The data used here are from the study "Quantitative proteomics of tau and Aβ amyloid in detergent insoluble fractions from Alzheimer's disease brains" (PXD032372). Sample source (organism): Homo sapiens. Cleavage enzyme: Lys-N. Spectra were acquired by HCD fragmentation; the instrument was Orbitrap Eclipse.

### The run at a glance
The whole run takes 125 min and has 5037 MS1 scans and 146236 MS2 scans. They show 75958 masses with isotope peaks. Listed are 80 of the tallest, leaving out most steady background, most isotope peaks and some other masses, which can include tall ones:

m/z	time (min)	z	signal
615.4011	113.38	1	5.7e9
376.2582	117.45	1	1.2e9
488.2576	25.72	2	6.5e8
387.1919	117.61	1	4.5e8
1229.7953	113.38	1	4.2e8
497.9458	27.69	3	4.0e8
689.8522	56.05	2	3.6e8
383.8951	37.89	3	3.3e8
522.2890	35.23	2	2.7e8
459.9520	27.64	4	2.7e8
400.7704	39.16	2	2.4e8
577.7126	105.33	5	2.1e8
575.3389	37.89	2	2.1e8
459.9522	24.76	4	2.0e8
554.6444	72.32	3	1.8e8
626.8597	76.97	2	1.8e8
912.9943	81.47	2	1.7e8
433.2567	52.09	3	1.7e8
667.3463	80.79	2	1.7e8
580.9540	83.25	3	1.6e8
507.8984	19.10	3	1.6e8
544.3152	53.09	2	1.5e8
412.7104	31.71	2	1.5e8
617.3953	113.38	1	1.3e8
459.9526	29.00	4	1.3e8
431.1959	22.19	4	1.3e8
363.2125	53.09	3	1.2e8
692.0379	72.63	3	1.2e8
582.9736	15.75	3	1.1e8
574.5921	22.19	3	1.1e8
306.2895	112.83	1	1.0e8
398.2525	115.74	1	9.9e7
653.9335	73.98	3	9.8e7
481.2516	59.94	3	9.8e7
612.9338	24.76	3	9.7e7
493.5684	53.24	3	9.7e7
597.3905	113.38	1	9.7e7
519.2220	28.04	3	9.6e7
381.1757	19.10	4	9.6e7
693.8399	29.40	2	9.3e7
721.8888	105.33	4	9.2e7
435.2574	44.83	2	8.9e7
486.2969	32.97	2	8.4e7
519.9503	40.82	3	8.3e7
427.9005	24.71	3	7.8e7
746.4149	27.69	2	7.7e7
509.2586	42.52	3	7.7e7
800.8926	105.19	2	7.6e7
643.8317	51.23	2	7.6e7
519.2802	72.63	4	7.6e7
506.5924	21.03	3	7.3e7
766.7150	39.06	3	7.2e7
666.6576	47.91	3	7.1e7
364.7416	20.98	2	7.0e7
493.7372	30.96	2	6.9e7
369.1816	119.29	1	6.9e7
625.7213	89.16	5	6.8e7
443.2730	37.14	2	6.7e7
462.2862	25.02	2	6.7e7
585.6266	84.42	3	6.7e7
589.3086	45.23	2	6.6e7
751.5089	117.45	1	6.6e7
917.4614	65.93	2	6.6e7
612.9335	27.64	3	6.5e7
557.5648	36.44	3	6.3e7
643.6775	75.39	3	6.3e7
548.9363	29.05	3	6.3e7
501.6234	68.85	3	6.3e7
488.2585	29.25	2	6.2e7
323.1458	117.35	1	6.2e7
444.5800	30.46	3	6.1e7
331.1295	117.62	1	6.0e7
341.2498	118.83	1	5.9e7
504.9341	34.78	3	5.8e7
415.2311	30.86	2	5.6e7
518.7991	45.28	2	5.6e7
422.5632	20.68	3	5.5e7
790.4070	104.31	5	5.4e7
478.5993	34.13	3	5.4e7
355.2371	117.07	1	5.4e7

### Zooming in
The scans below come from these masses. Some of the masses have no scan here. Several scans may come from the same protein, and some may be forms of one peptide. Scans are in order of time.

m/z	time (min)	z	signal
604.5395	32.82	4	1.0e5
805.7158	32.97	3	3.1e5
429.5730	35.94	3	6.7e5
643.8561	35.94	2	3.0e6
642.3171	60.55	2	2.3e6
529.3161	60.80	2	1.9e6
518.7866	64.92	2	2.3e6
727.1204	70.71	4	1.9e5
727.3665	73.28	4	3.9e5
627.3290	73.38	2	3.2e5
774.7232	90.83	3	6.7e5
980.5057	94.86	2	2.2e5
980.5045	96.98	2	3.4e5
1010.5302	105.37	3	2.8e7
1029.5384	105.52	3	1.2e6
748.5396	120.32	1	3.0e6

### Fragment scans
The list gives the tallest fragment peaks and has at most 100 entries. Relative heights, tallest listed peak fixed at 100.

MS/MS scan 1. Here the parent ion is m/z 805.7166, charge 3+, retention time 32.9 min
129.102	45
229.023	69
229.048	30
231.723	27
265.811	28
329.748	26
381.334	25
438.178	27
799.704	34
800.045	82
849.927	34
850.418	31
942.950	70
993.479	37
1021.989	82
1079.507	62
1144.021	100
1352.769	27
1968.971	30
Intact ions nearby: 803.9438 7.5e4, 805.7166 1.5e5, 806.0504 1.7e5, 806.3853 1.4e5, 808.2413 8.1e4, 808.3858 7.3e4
Potential peptides:
1. KEDGTGESAGGSPARSLTRSSTYT: probable, 90%
Source protein: Syntaphilin (SNPH, O15079)
Peak identities: precursor-18(3+) at 799.704, precursor-17(3+) at 800.045, y17(2+) at 849.927, y19(2+) at 942.950, y20(2+) at 993.479, y21(2+) at 1021.989, y22(2+) at 1079.507, y23(2+) at 1144.021

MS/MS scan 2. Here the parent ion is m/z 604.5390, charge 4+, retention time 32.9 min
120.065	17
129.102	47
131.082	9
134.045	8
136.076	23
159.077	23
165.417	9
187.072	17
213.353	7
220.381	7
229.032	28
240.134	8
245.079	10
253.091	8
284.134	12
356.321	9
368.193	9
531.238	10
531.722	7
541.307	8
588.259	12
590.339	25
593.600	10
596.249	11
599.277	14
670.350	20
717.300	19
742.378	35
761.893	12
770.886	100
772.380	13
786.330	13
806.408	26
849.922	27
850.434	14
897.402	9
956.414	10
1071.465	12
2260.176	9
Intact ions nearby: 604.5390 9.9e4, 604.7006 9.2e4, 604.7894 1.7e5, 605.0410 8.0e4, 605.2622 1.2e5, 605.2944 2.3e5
Potential peptides:
1. KEDGTGESAGGSPARSLTRSSTYT: probable, 90%
Source protein: Syntaphilin (SNPH, O15079)
Peak identities: y1 at 120.065, GT-28 internal at 131.082, immonium Y at 136.076, GT internal at 159.077, GE internal at 187.072, b2-18 at 240.134, b5 at 531.238, b6 at 588.259, y12(2+) at 670.350, b7 at 717.300, y14(2+) at 742.378, y15-18(2+) at 761.893, y15(2+) at 770.886, b8-18 at 786.330, y16(2+) at 806.408, y17(2+) at 849.922

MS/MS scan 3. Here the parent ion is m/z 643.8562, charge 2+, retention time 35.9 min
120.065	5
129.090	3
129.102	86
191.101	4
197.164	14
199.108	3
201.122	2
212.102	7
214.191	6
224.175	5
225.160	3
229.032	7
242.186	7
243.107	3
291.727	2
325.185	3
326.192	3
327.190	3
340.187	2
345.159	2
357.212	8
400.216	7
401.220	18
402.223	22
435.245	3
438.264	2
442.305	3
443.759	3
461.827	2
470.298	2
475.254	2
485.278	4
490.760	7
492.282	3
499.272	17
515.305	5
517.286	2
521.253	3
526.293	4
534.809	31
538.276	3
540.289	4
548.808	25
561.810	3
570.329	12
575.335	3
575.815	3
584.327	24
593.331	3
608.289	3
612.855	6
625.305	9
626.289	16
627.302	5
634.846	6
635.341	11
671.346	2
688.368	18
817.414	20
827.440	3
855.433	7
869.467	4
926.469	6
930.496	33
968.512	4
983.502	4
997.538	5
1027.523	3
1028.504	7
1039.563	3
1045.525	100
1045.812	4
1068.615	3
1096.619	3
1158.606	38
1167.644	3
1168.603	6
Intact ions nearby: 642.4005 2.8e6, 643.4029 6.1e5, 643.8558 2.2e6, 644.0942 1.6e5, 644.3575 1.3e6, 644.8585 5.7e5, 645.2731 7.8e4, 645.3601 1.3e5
Potential peptides:
1. KIDLENRQVAT: confident, 99%
Source protein: Ras-related protein Rab-7a (RAB7A, P51149)
Peak identities: y1 at 120.065, y2 at 191.101, a2 at 214.191, b2-18 at 224.175, b2-17 at 225.160, b2 at 242.186, b3-17 at 340.187, b3 at 357.212, y4-18 at 400.216, b7(2+) at 435.245, b4 at 470.298, b8-17(2+) at 490.760, b8(2+) at 499.272, b9-17(2+) at 540.289, b9(2+) at 548.808, b10-17(2+) at 575.815, b10(2+) at 584.327, precursor-18(2+) at 634.846, precursor-17(2+) at 635.341, y6-17 at 671.346, y6 at 688.368, y7 at 817.414, y8 at 930.496, b8 at 997.538, y9-18 at 1027.523, y9-17 at 1028.504, y9 at 1045.525, a9 at 1068.615, b9 at 1096.619, y10 at 1158.606, b10 at 1167.644

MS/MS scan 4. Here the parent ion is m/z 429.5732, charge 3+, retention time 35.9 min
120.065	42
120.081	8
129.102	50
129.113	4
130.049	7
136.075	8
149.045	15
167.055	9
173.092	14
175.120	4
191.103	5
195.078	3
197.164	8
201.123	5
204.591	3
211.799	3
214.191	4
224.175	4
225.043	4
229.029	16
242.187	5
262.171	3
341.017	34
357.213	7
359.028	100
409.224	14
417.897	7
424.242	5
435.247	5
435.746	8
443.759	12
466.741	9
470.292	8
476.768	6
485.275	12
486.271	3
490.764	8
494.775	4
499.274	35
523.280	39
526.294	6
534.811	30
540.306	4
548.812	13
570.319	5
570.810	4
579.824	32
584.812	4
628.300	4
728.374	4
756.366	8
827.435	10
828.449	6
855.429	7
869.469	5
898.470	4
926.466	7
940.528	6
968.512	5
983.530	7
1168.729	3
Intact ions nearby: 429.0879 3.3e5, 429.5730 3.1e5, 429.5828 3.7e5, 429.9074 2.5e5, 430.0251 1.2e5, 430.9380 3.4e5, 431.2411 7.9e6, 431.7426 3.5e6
The same neutral mass as scan 3, at another charge and at about the same time. The peaks in common include scan 3's b2, b3, b4, b7(2+), b8(2+), b9(2+), y1 and y2.
Potential peptides:
1. KIDLENRQVAT: confident, 99%
Source protein: Ras-related protein Rab-7a (RAB7A, P51149)
Peak identities: y1 at 120.065, immonium R at 129.113, y2-18 at 173.092, y2 at 191.103, a2 at 214.191, b2-18 at 224.175, b2 at 242.187, b3 at 357.213, b7(2+) at 435.247, b4 at 470.292, b8-17(2+) at 490.764, b8(2+) at 499.274, b9-17(2+) at 540.306, b9(2+) at 548.812, y10-18(2+) at 570.810, b7 at 869.469

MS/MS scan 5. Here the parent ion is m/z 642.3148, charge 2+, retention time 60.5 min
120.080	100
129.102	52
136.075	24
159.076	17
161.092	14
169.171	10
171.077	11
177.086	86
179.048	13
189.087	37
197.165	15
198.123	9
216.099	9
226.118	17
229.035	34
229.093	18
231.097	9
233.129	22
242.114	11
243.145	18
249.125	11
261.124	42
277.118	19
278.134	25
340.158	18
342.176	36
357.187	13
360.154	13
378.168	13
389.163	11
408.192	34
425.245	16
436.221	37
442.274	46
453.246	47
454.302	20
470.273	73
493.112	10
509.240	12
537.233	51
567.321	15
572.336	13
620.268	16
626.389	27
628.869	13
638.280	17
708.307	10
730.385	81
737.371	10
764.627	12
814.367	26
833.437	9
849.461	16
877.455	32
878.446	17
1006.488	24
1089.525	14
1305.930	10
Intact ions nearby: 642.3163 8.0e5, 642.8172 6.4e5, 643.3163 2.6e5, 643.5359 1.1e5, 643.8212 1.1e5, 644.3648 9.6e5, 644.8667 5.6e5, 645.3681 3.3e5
Potential peptides:
1. KNNIPYFETSA: confident, 99%
Source protein: Ras-related protein Rab-7a (RAB7A, P51149)
Peak identities: immonium F at 120.080, immonium Y at 136.075, y2-18 at 159.076, TS-28 internal at 161.092, TS-18 internal at 171.077, y2 at 177.086, TS internal at 189.087, b2-17 at 226.118, NN internal at 229.093, ET internal at 231.097, PY-28 internal at 233.129, b2 at 243.145, FE-28 internal at 249.125, PY internal at 261.124, FE internal at 277.118, y3 at 278.134, b3-17 at 340.158, NNI internal at 342.176, b3 at 357.187, FET-18 internal at 360.154, FET internal at 378.168, y4-18 at 389.163, PYF internal at 408.192, a4 at 442.274, b4-17 at 453.246, b4 at 470.273, PYFE internal at 537.233, b5 at 567.321, PYFET internal at 638.280, b6 at 730.385, y7 at 814.367, a7 at 849.461, b7 at 877.455, b8 at 1006.488, b9-18 at 1089.525

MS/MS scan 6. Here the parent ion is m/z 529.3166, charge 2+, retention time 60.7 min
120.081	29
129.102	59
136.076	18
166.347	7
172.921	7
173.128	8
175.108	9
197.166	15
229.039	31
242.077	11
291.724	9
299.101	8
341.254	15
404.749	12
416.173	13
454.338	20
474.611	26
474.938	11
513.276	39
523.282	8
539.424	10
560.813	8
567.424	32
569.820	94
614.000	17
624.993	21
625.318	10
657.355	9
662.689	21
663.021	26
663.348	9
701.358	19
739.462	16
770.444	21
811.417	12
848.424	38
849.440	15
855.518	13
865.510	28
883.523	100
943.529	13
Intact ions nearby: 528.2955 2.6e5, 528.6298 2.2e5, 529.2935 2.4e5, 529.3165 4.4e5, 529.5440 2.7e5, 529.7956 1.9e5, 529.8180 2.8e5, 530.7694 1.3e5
Potential peptides:
1. KVIILGDSGVG: confident, 99%
Source protein: Ras-related protein Rab-7a (RAB7A, P51149)
Peak identities: y2 at 175.108, b3 at 341.254, b8-18(2+) at 404.749, y5-18 at 416.173, b4 at 454.338, a5 at 539.424, b5 at 567.424, b9-18 at 865.510, b9 at 883.523

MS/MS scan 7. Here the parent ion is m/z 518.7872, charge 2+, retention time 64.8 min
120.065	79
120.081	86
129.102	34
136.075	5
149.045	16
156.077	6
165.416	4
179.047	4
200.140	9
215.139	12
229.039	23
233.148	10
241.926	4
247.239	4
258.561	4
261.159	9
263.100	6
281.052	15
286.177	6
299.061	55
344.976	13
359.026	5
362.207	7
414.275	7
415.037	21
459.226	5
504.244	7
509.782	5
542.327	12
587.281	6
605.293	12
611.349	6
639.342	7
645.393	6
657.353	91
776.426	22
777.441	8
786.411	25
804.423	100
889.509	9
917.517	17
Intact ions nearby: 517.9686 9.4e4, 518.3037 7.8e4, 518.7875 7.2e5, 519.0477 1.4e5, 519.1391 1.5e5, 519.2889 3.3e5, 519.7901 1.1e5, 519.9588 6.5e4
Potential peptides:
1. KATIGADFLT: confident, 99%
Source protein: Ras-related protein Rab-7a (RAB7A, P51149)
Peak identities: y1 at 120.065, immonium F at 120.081, b2 at 200.140, y2-18 at 215.139, y2 at 233.148, FL internal at 261.159, DF internal at 263.100, ATI internal at 286.177, y3-18 at 362.207, b4 at 414.275, precursor-18(2+) at 509.782, b6 at 542.327, y6-18 at 605.293, b7-18 at 639.342, b7 at 657.353, a8 at 776.426, b8-18 at 786.411, b8 at 804.423, a9 at 889.509, b9 at 917.517

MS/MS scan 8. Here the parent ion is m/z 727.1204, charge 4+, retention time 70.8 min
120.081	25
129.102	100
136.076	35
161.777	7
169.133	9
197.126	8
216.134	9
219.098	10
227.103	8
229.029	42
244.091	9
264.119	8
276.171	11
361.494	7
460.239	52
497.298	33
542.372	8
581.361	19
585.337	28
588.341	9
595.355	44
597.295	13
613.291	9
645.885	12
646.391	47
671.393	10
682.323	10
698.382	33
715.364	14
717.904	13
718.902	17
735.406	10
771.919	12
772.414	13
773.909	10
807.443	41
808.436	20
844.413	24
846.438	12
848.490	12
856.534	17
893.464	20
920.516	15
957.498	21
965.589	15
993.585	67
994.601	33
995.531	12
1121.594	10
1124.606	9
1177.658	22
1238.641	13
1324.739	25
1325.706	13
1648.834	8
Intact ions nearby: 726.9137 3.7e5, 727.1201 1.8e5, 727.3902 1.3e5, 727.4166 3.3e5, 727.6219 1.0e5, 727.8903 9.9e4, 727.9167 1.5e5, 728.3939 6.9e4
Potential peptides:
1. KQETEVELYNEFPEPIKLDKNDRA: probable, 90%
Source protein: Ras-related protein Rab-7a (RAB7A, P51149)
Peak identities: immonium F at 120.081, immonium Y at 136.076, y10(2+) at 585.337, b11(2+) at 682.323, y12(2+) at 698.382, b6 at 715.364, y13(2+) at 771.919, y13(2+) iso1 at 772.414, b7 at 844.413, y15(2+) at 893.464, b8 at 957.498
Likely also present: KFGSLLPIHPVTSG (2+, m/z 726.91): y3 at 264.119, b2 at 276.171, y5 at 460.239, b6 at 646.391, y8 at 807.443, b8 at 856.534, b9 at 993.585, y12 at 1177.658

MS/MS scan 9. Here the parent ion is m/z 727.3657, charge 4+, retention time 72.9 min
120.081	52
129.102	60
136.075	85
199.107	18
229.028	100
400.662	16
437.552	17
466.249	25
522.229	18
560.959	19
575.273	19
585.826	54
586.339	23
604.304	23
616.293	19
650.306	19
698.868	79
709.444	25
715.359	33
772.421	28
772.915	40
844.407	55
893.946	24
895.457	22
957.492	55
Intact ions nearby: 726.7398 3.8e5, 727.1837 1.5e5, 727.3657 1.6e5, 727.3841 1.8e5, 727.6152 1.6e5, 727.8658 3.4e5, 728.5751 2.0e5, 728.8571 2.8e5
Relative to scan 8, this peptide measures about 0.98 Da heavier. Recurring here: that scan's b6, b7 and b8. Moved by the same mass, divided by the ion's charge: scan 8's y10(2+) to 585.826, y12(2+) to 698.868, y13(2+) to 772.421, y15(2+) to 893.946.
Potential peptides:
1. KQETEVELYNEFPEPIKLDKN[+0.9840]DRA: probable, 85%
Source protein: Ras-related protein Rab-7a (RAB7A, P51149)
Peak identities: b2-18(2+) at 120.081, immonium Y at 136.075, y12(3+) at 466.249, y10(2+) at 585.826, y5 at 604.304, b5 at 616.293, y12(2+) at 698.868, b6 at 715.359, y13(2+) at 772.421, b7 at 844.407, y15(2+) at 893.946, b8 at 957.492

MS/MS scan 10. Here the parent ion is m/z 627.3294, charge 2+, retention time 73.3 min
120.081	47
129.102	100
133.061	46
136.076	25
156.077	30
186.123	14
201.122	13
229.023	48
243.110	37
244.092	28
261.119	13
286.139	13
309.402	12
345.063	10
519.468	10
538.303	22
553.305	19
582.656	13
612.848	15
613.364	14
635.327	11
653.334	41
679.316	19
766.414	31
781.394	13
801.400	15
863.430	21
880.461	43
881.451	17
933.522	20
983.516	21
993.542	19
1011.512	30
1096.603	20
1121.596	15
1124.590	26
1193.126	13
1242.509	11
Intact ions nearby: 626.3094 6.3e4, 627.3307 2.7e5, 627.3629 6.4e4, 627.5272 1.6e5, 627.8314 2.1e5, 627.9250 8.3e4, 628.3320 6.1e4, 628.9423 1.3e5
Potential peptides:
1. KYFVDINIQN: confident, 99%
Source protein: Syntaphilin (SNPH, O15079) (or a close relative)
Peak identities: immonium F at 120.081, y1 at 133.061, immonium Y at 136.076, y2-18 at 243.110, y2-17 at 244.092, y2 at 261.119, b4 at 538.303, b5 at 653.334, b6 at 766.414, b7-17 at 863.430, b7 at 880.461, b8 at 993.542, b9 at 1121.596

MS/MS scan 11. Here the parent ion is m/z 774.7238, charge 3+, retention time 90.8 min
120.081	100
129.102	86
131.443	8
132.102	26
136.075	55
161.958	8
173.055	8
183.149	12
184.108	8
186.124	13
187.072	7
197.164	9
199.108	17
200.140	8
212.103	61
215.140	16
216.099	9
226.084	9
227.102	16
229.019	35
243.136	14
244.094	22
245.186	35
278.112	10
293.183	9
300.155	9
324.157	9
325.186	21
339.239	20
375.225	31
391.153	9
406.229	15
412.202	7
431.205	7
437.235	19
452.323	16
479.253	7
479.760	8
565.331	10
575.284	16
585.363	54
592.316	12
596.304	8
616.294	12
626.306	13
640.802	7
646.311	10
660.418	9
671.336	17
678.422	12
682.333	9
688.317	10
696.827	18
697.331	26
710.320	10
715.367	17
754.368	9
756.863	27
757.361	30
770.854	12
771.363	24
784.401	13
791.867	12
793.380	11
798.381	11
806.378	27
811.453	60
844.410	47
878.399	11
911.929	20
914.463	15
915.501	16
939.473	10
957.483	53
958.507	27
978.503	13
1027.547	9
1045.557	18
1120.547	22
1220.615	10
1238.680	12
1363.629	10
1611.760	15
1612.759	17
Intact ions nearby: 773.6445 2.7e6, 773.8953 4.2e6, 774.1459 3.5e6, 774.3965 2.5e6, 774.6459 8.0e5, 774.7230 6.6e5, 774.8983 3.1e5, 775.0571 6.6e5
Potential peptides:
1. KQETEVELYNEFPEPIKLD picked at isotope +1: confident, 99%
Source protein: Ras-related protein Rab-7a (RAB7A, P51149)
Peak identities: b2-18(2+) at 120.081, immonium Y at 136.075, y5(2+) at 293.183, PEP internal at 324.157, PIK internal at 339.239, y3 at 375.225, y7(2+) at 406.229, PEPI internal at 437.235, PIKL internal at 452.323, b8(2+) at 479.253, y8(2+) at 479.760, PEPIK internal at 565.331, y5 at 585.363, b5 at 616.294, PEPIKL internal at 678.422, b11(2+) at 682.333, b6 at 715.367, y7 at 811.453, b7 at 844.410, b8-18 at 939.473, b8 at 957.483, y8 at 958.507, b9 at 1120.547, b11 at 1363.629

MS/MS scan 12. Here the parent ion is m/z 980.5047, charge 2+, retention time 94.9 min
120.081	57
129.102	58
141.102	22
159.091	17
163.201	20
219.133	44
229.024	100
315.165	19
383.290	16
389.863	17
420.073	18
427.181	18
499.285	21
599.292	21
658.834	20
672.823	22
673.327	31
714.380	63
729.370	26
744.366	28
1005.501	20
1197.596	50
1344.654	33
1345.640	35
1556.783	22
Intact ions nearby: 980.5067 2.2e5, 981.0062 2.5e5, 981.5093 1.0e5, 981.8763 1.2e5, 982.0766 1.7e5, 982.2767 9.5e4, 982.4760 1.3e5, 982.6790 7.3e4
Potential peptides:
1. KE[+57.0215]LASQPDVDGFLVGGASL: unlikely, 30%
2. [+57.0215]-KELASQPDVDGFLVGGASL: unlikely, 10%
Source protein: Triosephosphate isomerase (TPI1, P60174), if the peptide is right
Peak identities for the leading candidate: immonium F at 120.081, y2 at 219.133, b2 at 315.165, PDVD internal at 427.181, b4 at 499.285, b11(2+) at 599.292, b12(2+) at 672.823, b12(2+) iso1 at 673.327, b6 at 714.380, b13(2+) at 729.370, b11 at 1197.596, b12 at 1344.654, b14 at 1556.783

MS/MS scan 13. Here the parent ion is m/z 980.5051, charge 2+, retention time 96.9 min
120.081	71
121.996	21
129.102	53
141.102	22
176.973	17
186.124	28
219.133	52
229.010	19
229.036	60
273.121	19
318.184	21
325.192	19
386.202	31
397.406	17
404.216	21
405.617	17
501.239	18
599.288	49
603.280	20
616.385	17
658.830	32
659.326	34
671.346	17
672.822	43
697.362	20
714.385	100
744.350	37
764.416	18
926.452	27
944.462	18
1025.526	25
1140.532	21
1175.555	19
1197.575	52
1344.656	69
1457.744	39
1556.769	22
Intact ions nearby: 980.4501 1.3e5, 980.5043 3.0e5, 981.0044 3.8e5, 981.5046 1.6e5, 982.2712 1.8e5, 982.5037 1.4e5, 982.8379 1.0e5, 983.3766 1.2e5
Potential peptides:
1. KE[+57.0215]LASQPDVDGFLVGGASL: possible, 40%
2. K[+57.0215]ELASQPDVDGFLVGGASL: unlikely, 25%
3. [+57.0215]-KELASQPDVDGFLVGGASL: unlikely, 10%
Source protein: Triosephosphate isomerase (TPI1, P60174), if the peptide is right
Peak identities for the leading candidate: immonium F at 120.081, y2 at 219.133, GGAS internal at 273.121, y5-18 at 386.202, y5 at 404.216, b11(2+) at 599.288, b12(2+) at 672.822, b6-17 at 697.362, b6 at 714.385, b8 at 926.452, b9 at 1025.526, b10 at 1140.532, b11 at 1197.575, b12 at 1344.656, b13 at 1457.744, b14 at 1556.769

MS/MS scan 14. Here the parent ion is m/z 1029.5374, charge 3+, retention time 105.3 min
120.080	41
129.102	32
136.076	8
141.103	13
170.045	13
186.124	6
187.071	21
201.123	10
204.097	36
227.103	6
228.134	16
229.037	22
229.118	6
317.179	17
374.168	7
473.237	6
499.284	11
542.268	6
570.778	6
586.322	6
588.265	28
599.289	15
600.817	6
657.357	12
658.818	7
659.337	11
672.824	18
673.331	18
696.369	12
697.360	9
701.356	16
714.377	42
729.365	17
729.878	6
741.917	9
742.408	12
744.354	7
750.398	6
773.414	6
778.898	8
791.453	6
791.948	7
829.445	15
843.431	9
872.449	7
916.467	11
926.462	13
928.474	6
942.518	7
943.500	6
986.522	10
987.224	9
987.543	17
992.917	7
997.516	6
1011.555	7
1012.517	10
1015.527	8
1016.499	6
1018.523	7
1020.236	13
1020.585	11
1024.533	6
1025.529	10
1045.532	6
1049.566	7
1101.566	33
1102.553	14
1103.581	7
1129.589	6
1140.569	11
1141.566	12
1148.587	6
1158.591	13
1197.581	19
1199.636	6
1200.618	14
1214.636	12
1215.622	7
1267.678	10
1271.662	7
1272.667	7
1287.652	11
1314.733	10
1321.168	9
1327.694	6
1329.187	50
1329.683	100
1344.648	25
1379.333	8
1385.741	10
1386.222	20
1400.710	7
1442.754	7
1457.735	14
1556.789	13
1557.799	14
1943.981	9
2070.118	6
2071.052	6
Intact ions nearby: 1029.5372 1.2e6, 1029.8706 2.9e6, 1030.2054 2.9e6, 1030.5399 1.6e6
Potential peptides:
1. KE[+57.0215]LASQPDVDGFLVGGASLKPEFVDIINA: possible, 40%
2. K[+57.0215]ELASQPDVDGFLVGGASLKPEFVDIINA: unlikely, 25%
3. [+57.0215]-KELASQPDVDGFLVGGASLKPEFVDIINA: unlikely, 20%
Source protein: Triosephosphate isomerase (TPI1, P60174)
Peak identities for the leading candidate: immonium F at 120.080, y2-17 at 187.071, y2 at 204.097, y3 at 317.179, PEF internal at 374.168, PEFV internal at 473.237, b4 at 499.284, b10(2+) at 570.778, b5 at 586.322, PEFVD internal at 588.265, b11(2+) at 599.289, b12(2+) at 672.824, b12(2+) iso1 at 673.331, b6-18 at 696.369, b6-17 at 697.360, b6 at 714.377, b13(2+) at 729.365, y7-18 at 773.414, b14(2+) at 778.898, b8 at 926.462, b9 at 1025.529, y22-18(2+) at 1129.589, b10 at 1140.569, b10 iso1 at 1141.566, b22(2+) at 1148.587, b11 at 1197.581, b24(2+) at 1271.662, y26-18(2+) at 1321.168, b25(2+) at 1329.187, b25(2+) iso1 at 1329.683, b12 at 1344.648, b26(2+) at 1385.741, b13 at 1457.735, b14 at 1556.789, b14 iso1 at 1557.799, b20 at 2070.118

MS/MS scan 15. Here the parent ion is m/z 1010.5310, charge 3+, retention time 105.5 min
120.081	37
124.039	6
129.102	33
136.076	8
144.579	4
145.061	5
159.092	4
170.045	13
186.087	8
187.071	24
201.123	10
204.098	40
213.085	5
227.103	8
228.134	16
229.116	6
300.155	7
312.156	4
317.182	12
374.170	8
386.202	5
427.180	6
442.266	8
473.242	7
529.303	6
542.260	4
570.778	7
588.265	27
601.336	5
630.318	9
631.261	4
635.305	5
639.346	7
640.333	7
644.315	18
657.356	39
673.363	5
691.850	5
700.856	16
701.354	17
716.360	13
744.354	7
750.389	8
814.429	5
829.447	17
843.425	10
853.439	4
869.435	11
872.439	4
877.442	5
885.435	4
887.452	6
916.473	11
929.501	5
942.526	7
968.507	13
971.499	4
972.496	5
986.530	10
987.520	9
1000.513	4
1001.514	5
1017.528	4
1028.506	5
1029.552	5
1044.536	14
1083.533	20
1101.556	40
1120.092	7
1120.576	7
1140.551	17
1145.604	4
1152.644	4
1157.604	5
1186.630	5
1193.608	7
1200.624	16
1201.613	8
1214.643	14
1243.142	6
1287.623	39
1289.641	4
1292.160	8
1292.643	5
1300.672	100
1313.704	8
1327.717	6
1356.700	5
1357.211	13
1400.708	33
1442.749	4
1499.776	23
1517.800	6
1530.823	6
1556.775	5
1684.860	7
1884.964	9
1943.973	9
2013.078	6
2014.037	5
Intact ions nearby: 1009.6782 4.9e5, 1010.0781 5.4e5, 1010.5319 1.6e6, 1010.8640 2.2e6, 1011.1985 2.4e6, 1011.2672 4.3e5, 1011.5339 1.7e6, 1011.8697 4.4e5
Potential peptides:
1. KELASQPDVDGFLVGGASLKPEFVDIINA: confident, 99%
Source protein: Triosephosphate isomerase (TPI1, P60174)
Peak identities: immonium F at 120.081, y2-18 at 186.087, y2-17 at 187.071, SL internal at 201.123, y2 at 204.098, PD internal at 213.085, PE internal at 227.103, IN internal at 228.134, DI internal at 229.116, y3-17 at 300.155, PDV internal at 312.156, y3 at 317.182, PEF internal at 374.170, PDVD internal at 427.180, b4 at 442.266, PEFV internal at 473.242, b5 at 529.303, b10(2+) at 542.260, b11(2+) at 570.778, PEFVD internal at 588.265, b12-18(2+) at 635.305, b6-18 at 639.346, b6-17 at 640.333, b12(2+) at 644.315, b6 at 657.356, y12(2+) at 673.363, b13-18(2+) at 691.850, b13(2+) at 700.856, PEFVDI internal at 701.354, b14(2+) at 750.389, b8 at 869.435, b18-18(2+) at 877.442, b9 at 968.507, y9-17 at 1000.513, y9-17 iso1 at 1001.514, y9 at 1017.528, b10 at 1083.533, b22(2+) at 1120.092, b11 at 1140.551, y10 at 1145.604, b23(2+) at 1193.608, b24(2+) at 1243.142, b12 at 1287.623, b25-17(2+) at 1292.160, b25(2+) at 1300.672, y12-18 at 1327.717, b26(2+) at 1357.211, b13 at 1400.708, y28-17(2+) at 1442.749, b14 at 1499.776, y15 at 1530.823, b15 at 1556.775, b17 at 1684.860, b19 at 1884.964, b20 at 2013.078

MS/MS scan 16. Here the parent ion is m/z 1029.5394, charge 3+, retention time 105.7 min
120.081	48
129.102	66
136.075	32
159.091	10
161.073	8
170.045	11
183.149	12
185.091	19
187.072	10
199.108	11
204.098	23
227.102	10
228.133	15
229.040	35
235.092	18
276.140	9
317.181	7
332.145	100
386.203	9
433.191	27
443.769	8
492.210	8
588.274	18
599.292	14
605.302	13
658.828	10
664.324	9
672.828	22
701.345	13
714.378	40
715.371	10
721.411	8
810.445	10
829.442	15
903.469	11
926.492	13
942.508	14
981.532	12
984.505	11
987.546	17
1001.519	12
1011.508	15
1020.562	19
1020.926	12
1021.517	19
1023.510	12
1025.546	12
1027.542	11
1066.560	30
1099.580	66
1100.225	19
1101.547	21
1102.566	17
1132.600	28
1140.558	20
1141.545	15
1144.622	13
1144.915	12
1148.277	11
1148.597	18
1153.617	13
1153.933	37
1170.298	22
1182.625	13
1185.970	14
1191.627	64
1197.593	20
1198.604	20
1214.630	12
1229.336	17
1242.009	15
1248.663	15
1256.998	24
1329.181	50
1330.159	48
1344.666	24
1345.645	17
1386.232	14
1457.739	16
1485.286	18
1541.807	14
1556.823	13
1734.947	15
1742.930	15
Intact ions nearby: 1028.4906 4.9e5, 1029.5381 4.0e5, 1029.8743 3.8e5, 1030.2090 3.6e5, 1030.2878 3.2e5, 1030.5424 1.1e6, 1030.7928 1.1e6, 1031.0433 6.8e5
Potential peptides:
1. KE[+57.0215]LASQPDVDGFLVGGASLKPEFVDIINA: unlikely, 25%
2. [+57.0215]-KELASQPDVDGFLVGGASLKPEFVDIINA: unlikely, 10%
Source protein: Triosephosphate isomerase (TPI1, P60174), if the peptide is right
Peak identities for the leading candidate: immonium F at 120.081, y2-17 at 187.072, y2 at 204.098, y3 at 317.181, b11(2+) at 599.292, b12-17(2+) at 664.324, b12(2+) at 672.828, b6 at 714.378, b9 at 1025.546, b10 at 1140.558, b22(2+) at 1148.597, b11 at 1197.593, b11 iso1 at 1198.604, b25(2+) at 1329.181, y26(2+) at 1330.159, b12 at 1344.666, b13 at 1457.739, b14 at 1556.823

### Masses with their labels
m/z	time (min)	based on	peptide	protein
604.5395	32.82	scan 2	KEDGTGESAGGSPARSLTRSSTYT	SNPH
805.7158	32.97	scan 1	KEDGTGESAGGSPARSLTRSSTYT	SNPH
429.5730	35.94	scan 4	KIDLENRQVAT	RAB7A
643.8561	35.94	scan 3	KIDLENRQVAT	RAB7A
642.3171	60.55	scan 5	KNNIPYFETSA	RAB7A
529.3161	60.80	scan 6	KVIILGDSGVG	RAB7A
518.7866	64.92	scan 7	KATIGADFLT	RAB7A
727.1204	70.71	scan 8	KQETEVELYNEFPEPIKLDKNDRA	RAB7A
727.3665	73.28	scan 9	KQETEVELYNEFPEPIKLDKN[+0.9840]DRA	RAB7A
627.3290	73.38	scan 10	KYFVDINIQN	SNPH (or a close relative)
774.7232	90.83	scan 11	KQETEVELYNEFPEPIKLD picked at isotope +1	RAB7A
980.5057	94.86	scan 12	KE[+57.0215]LASQPDVDGFLVGGASL (only a guess)	TPI1, if the peptide is right
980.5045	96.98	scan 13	KE[+57.0215]LASQPDVDGFLVGGASL (only a guess)	TPI1, if the peptide is right
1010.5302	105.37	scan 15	KELASQPDVDGFLVGGASLKPEFVDIINA	TPI1
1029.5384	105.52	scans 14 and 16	KE[+57.0215]LASQPDVDGFLVGGASLKPEFVDIINA (site uncertain)	TPI1
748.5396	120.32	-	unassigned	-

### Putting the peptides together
- Scans 1, 2 and 10: 2 peptides of Syntaphilin (SNPH, O15079). These scans cover residues 165-174 and 193-216 of its 494 residues. 1 of the peptides could also come from a close relative.
- Scans 3, 4, 5, 6, 7, 8, 9 and 11: 6 peptides of Ras-related protein Rab-7a (RAB7A, P51149). These scans cover residues 10-20, 38-47, 126-136, 146-156 and 175-198 of its 207 residues.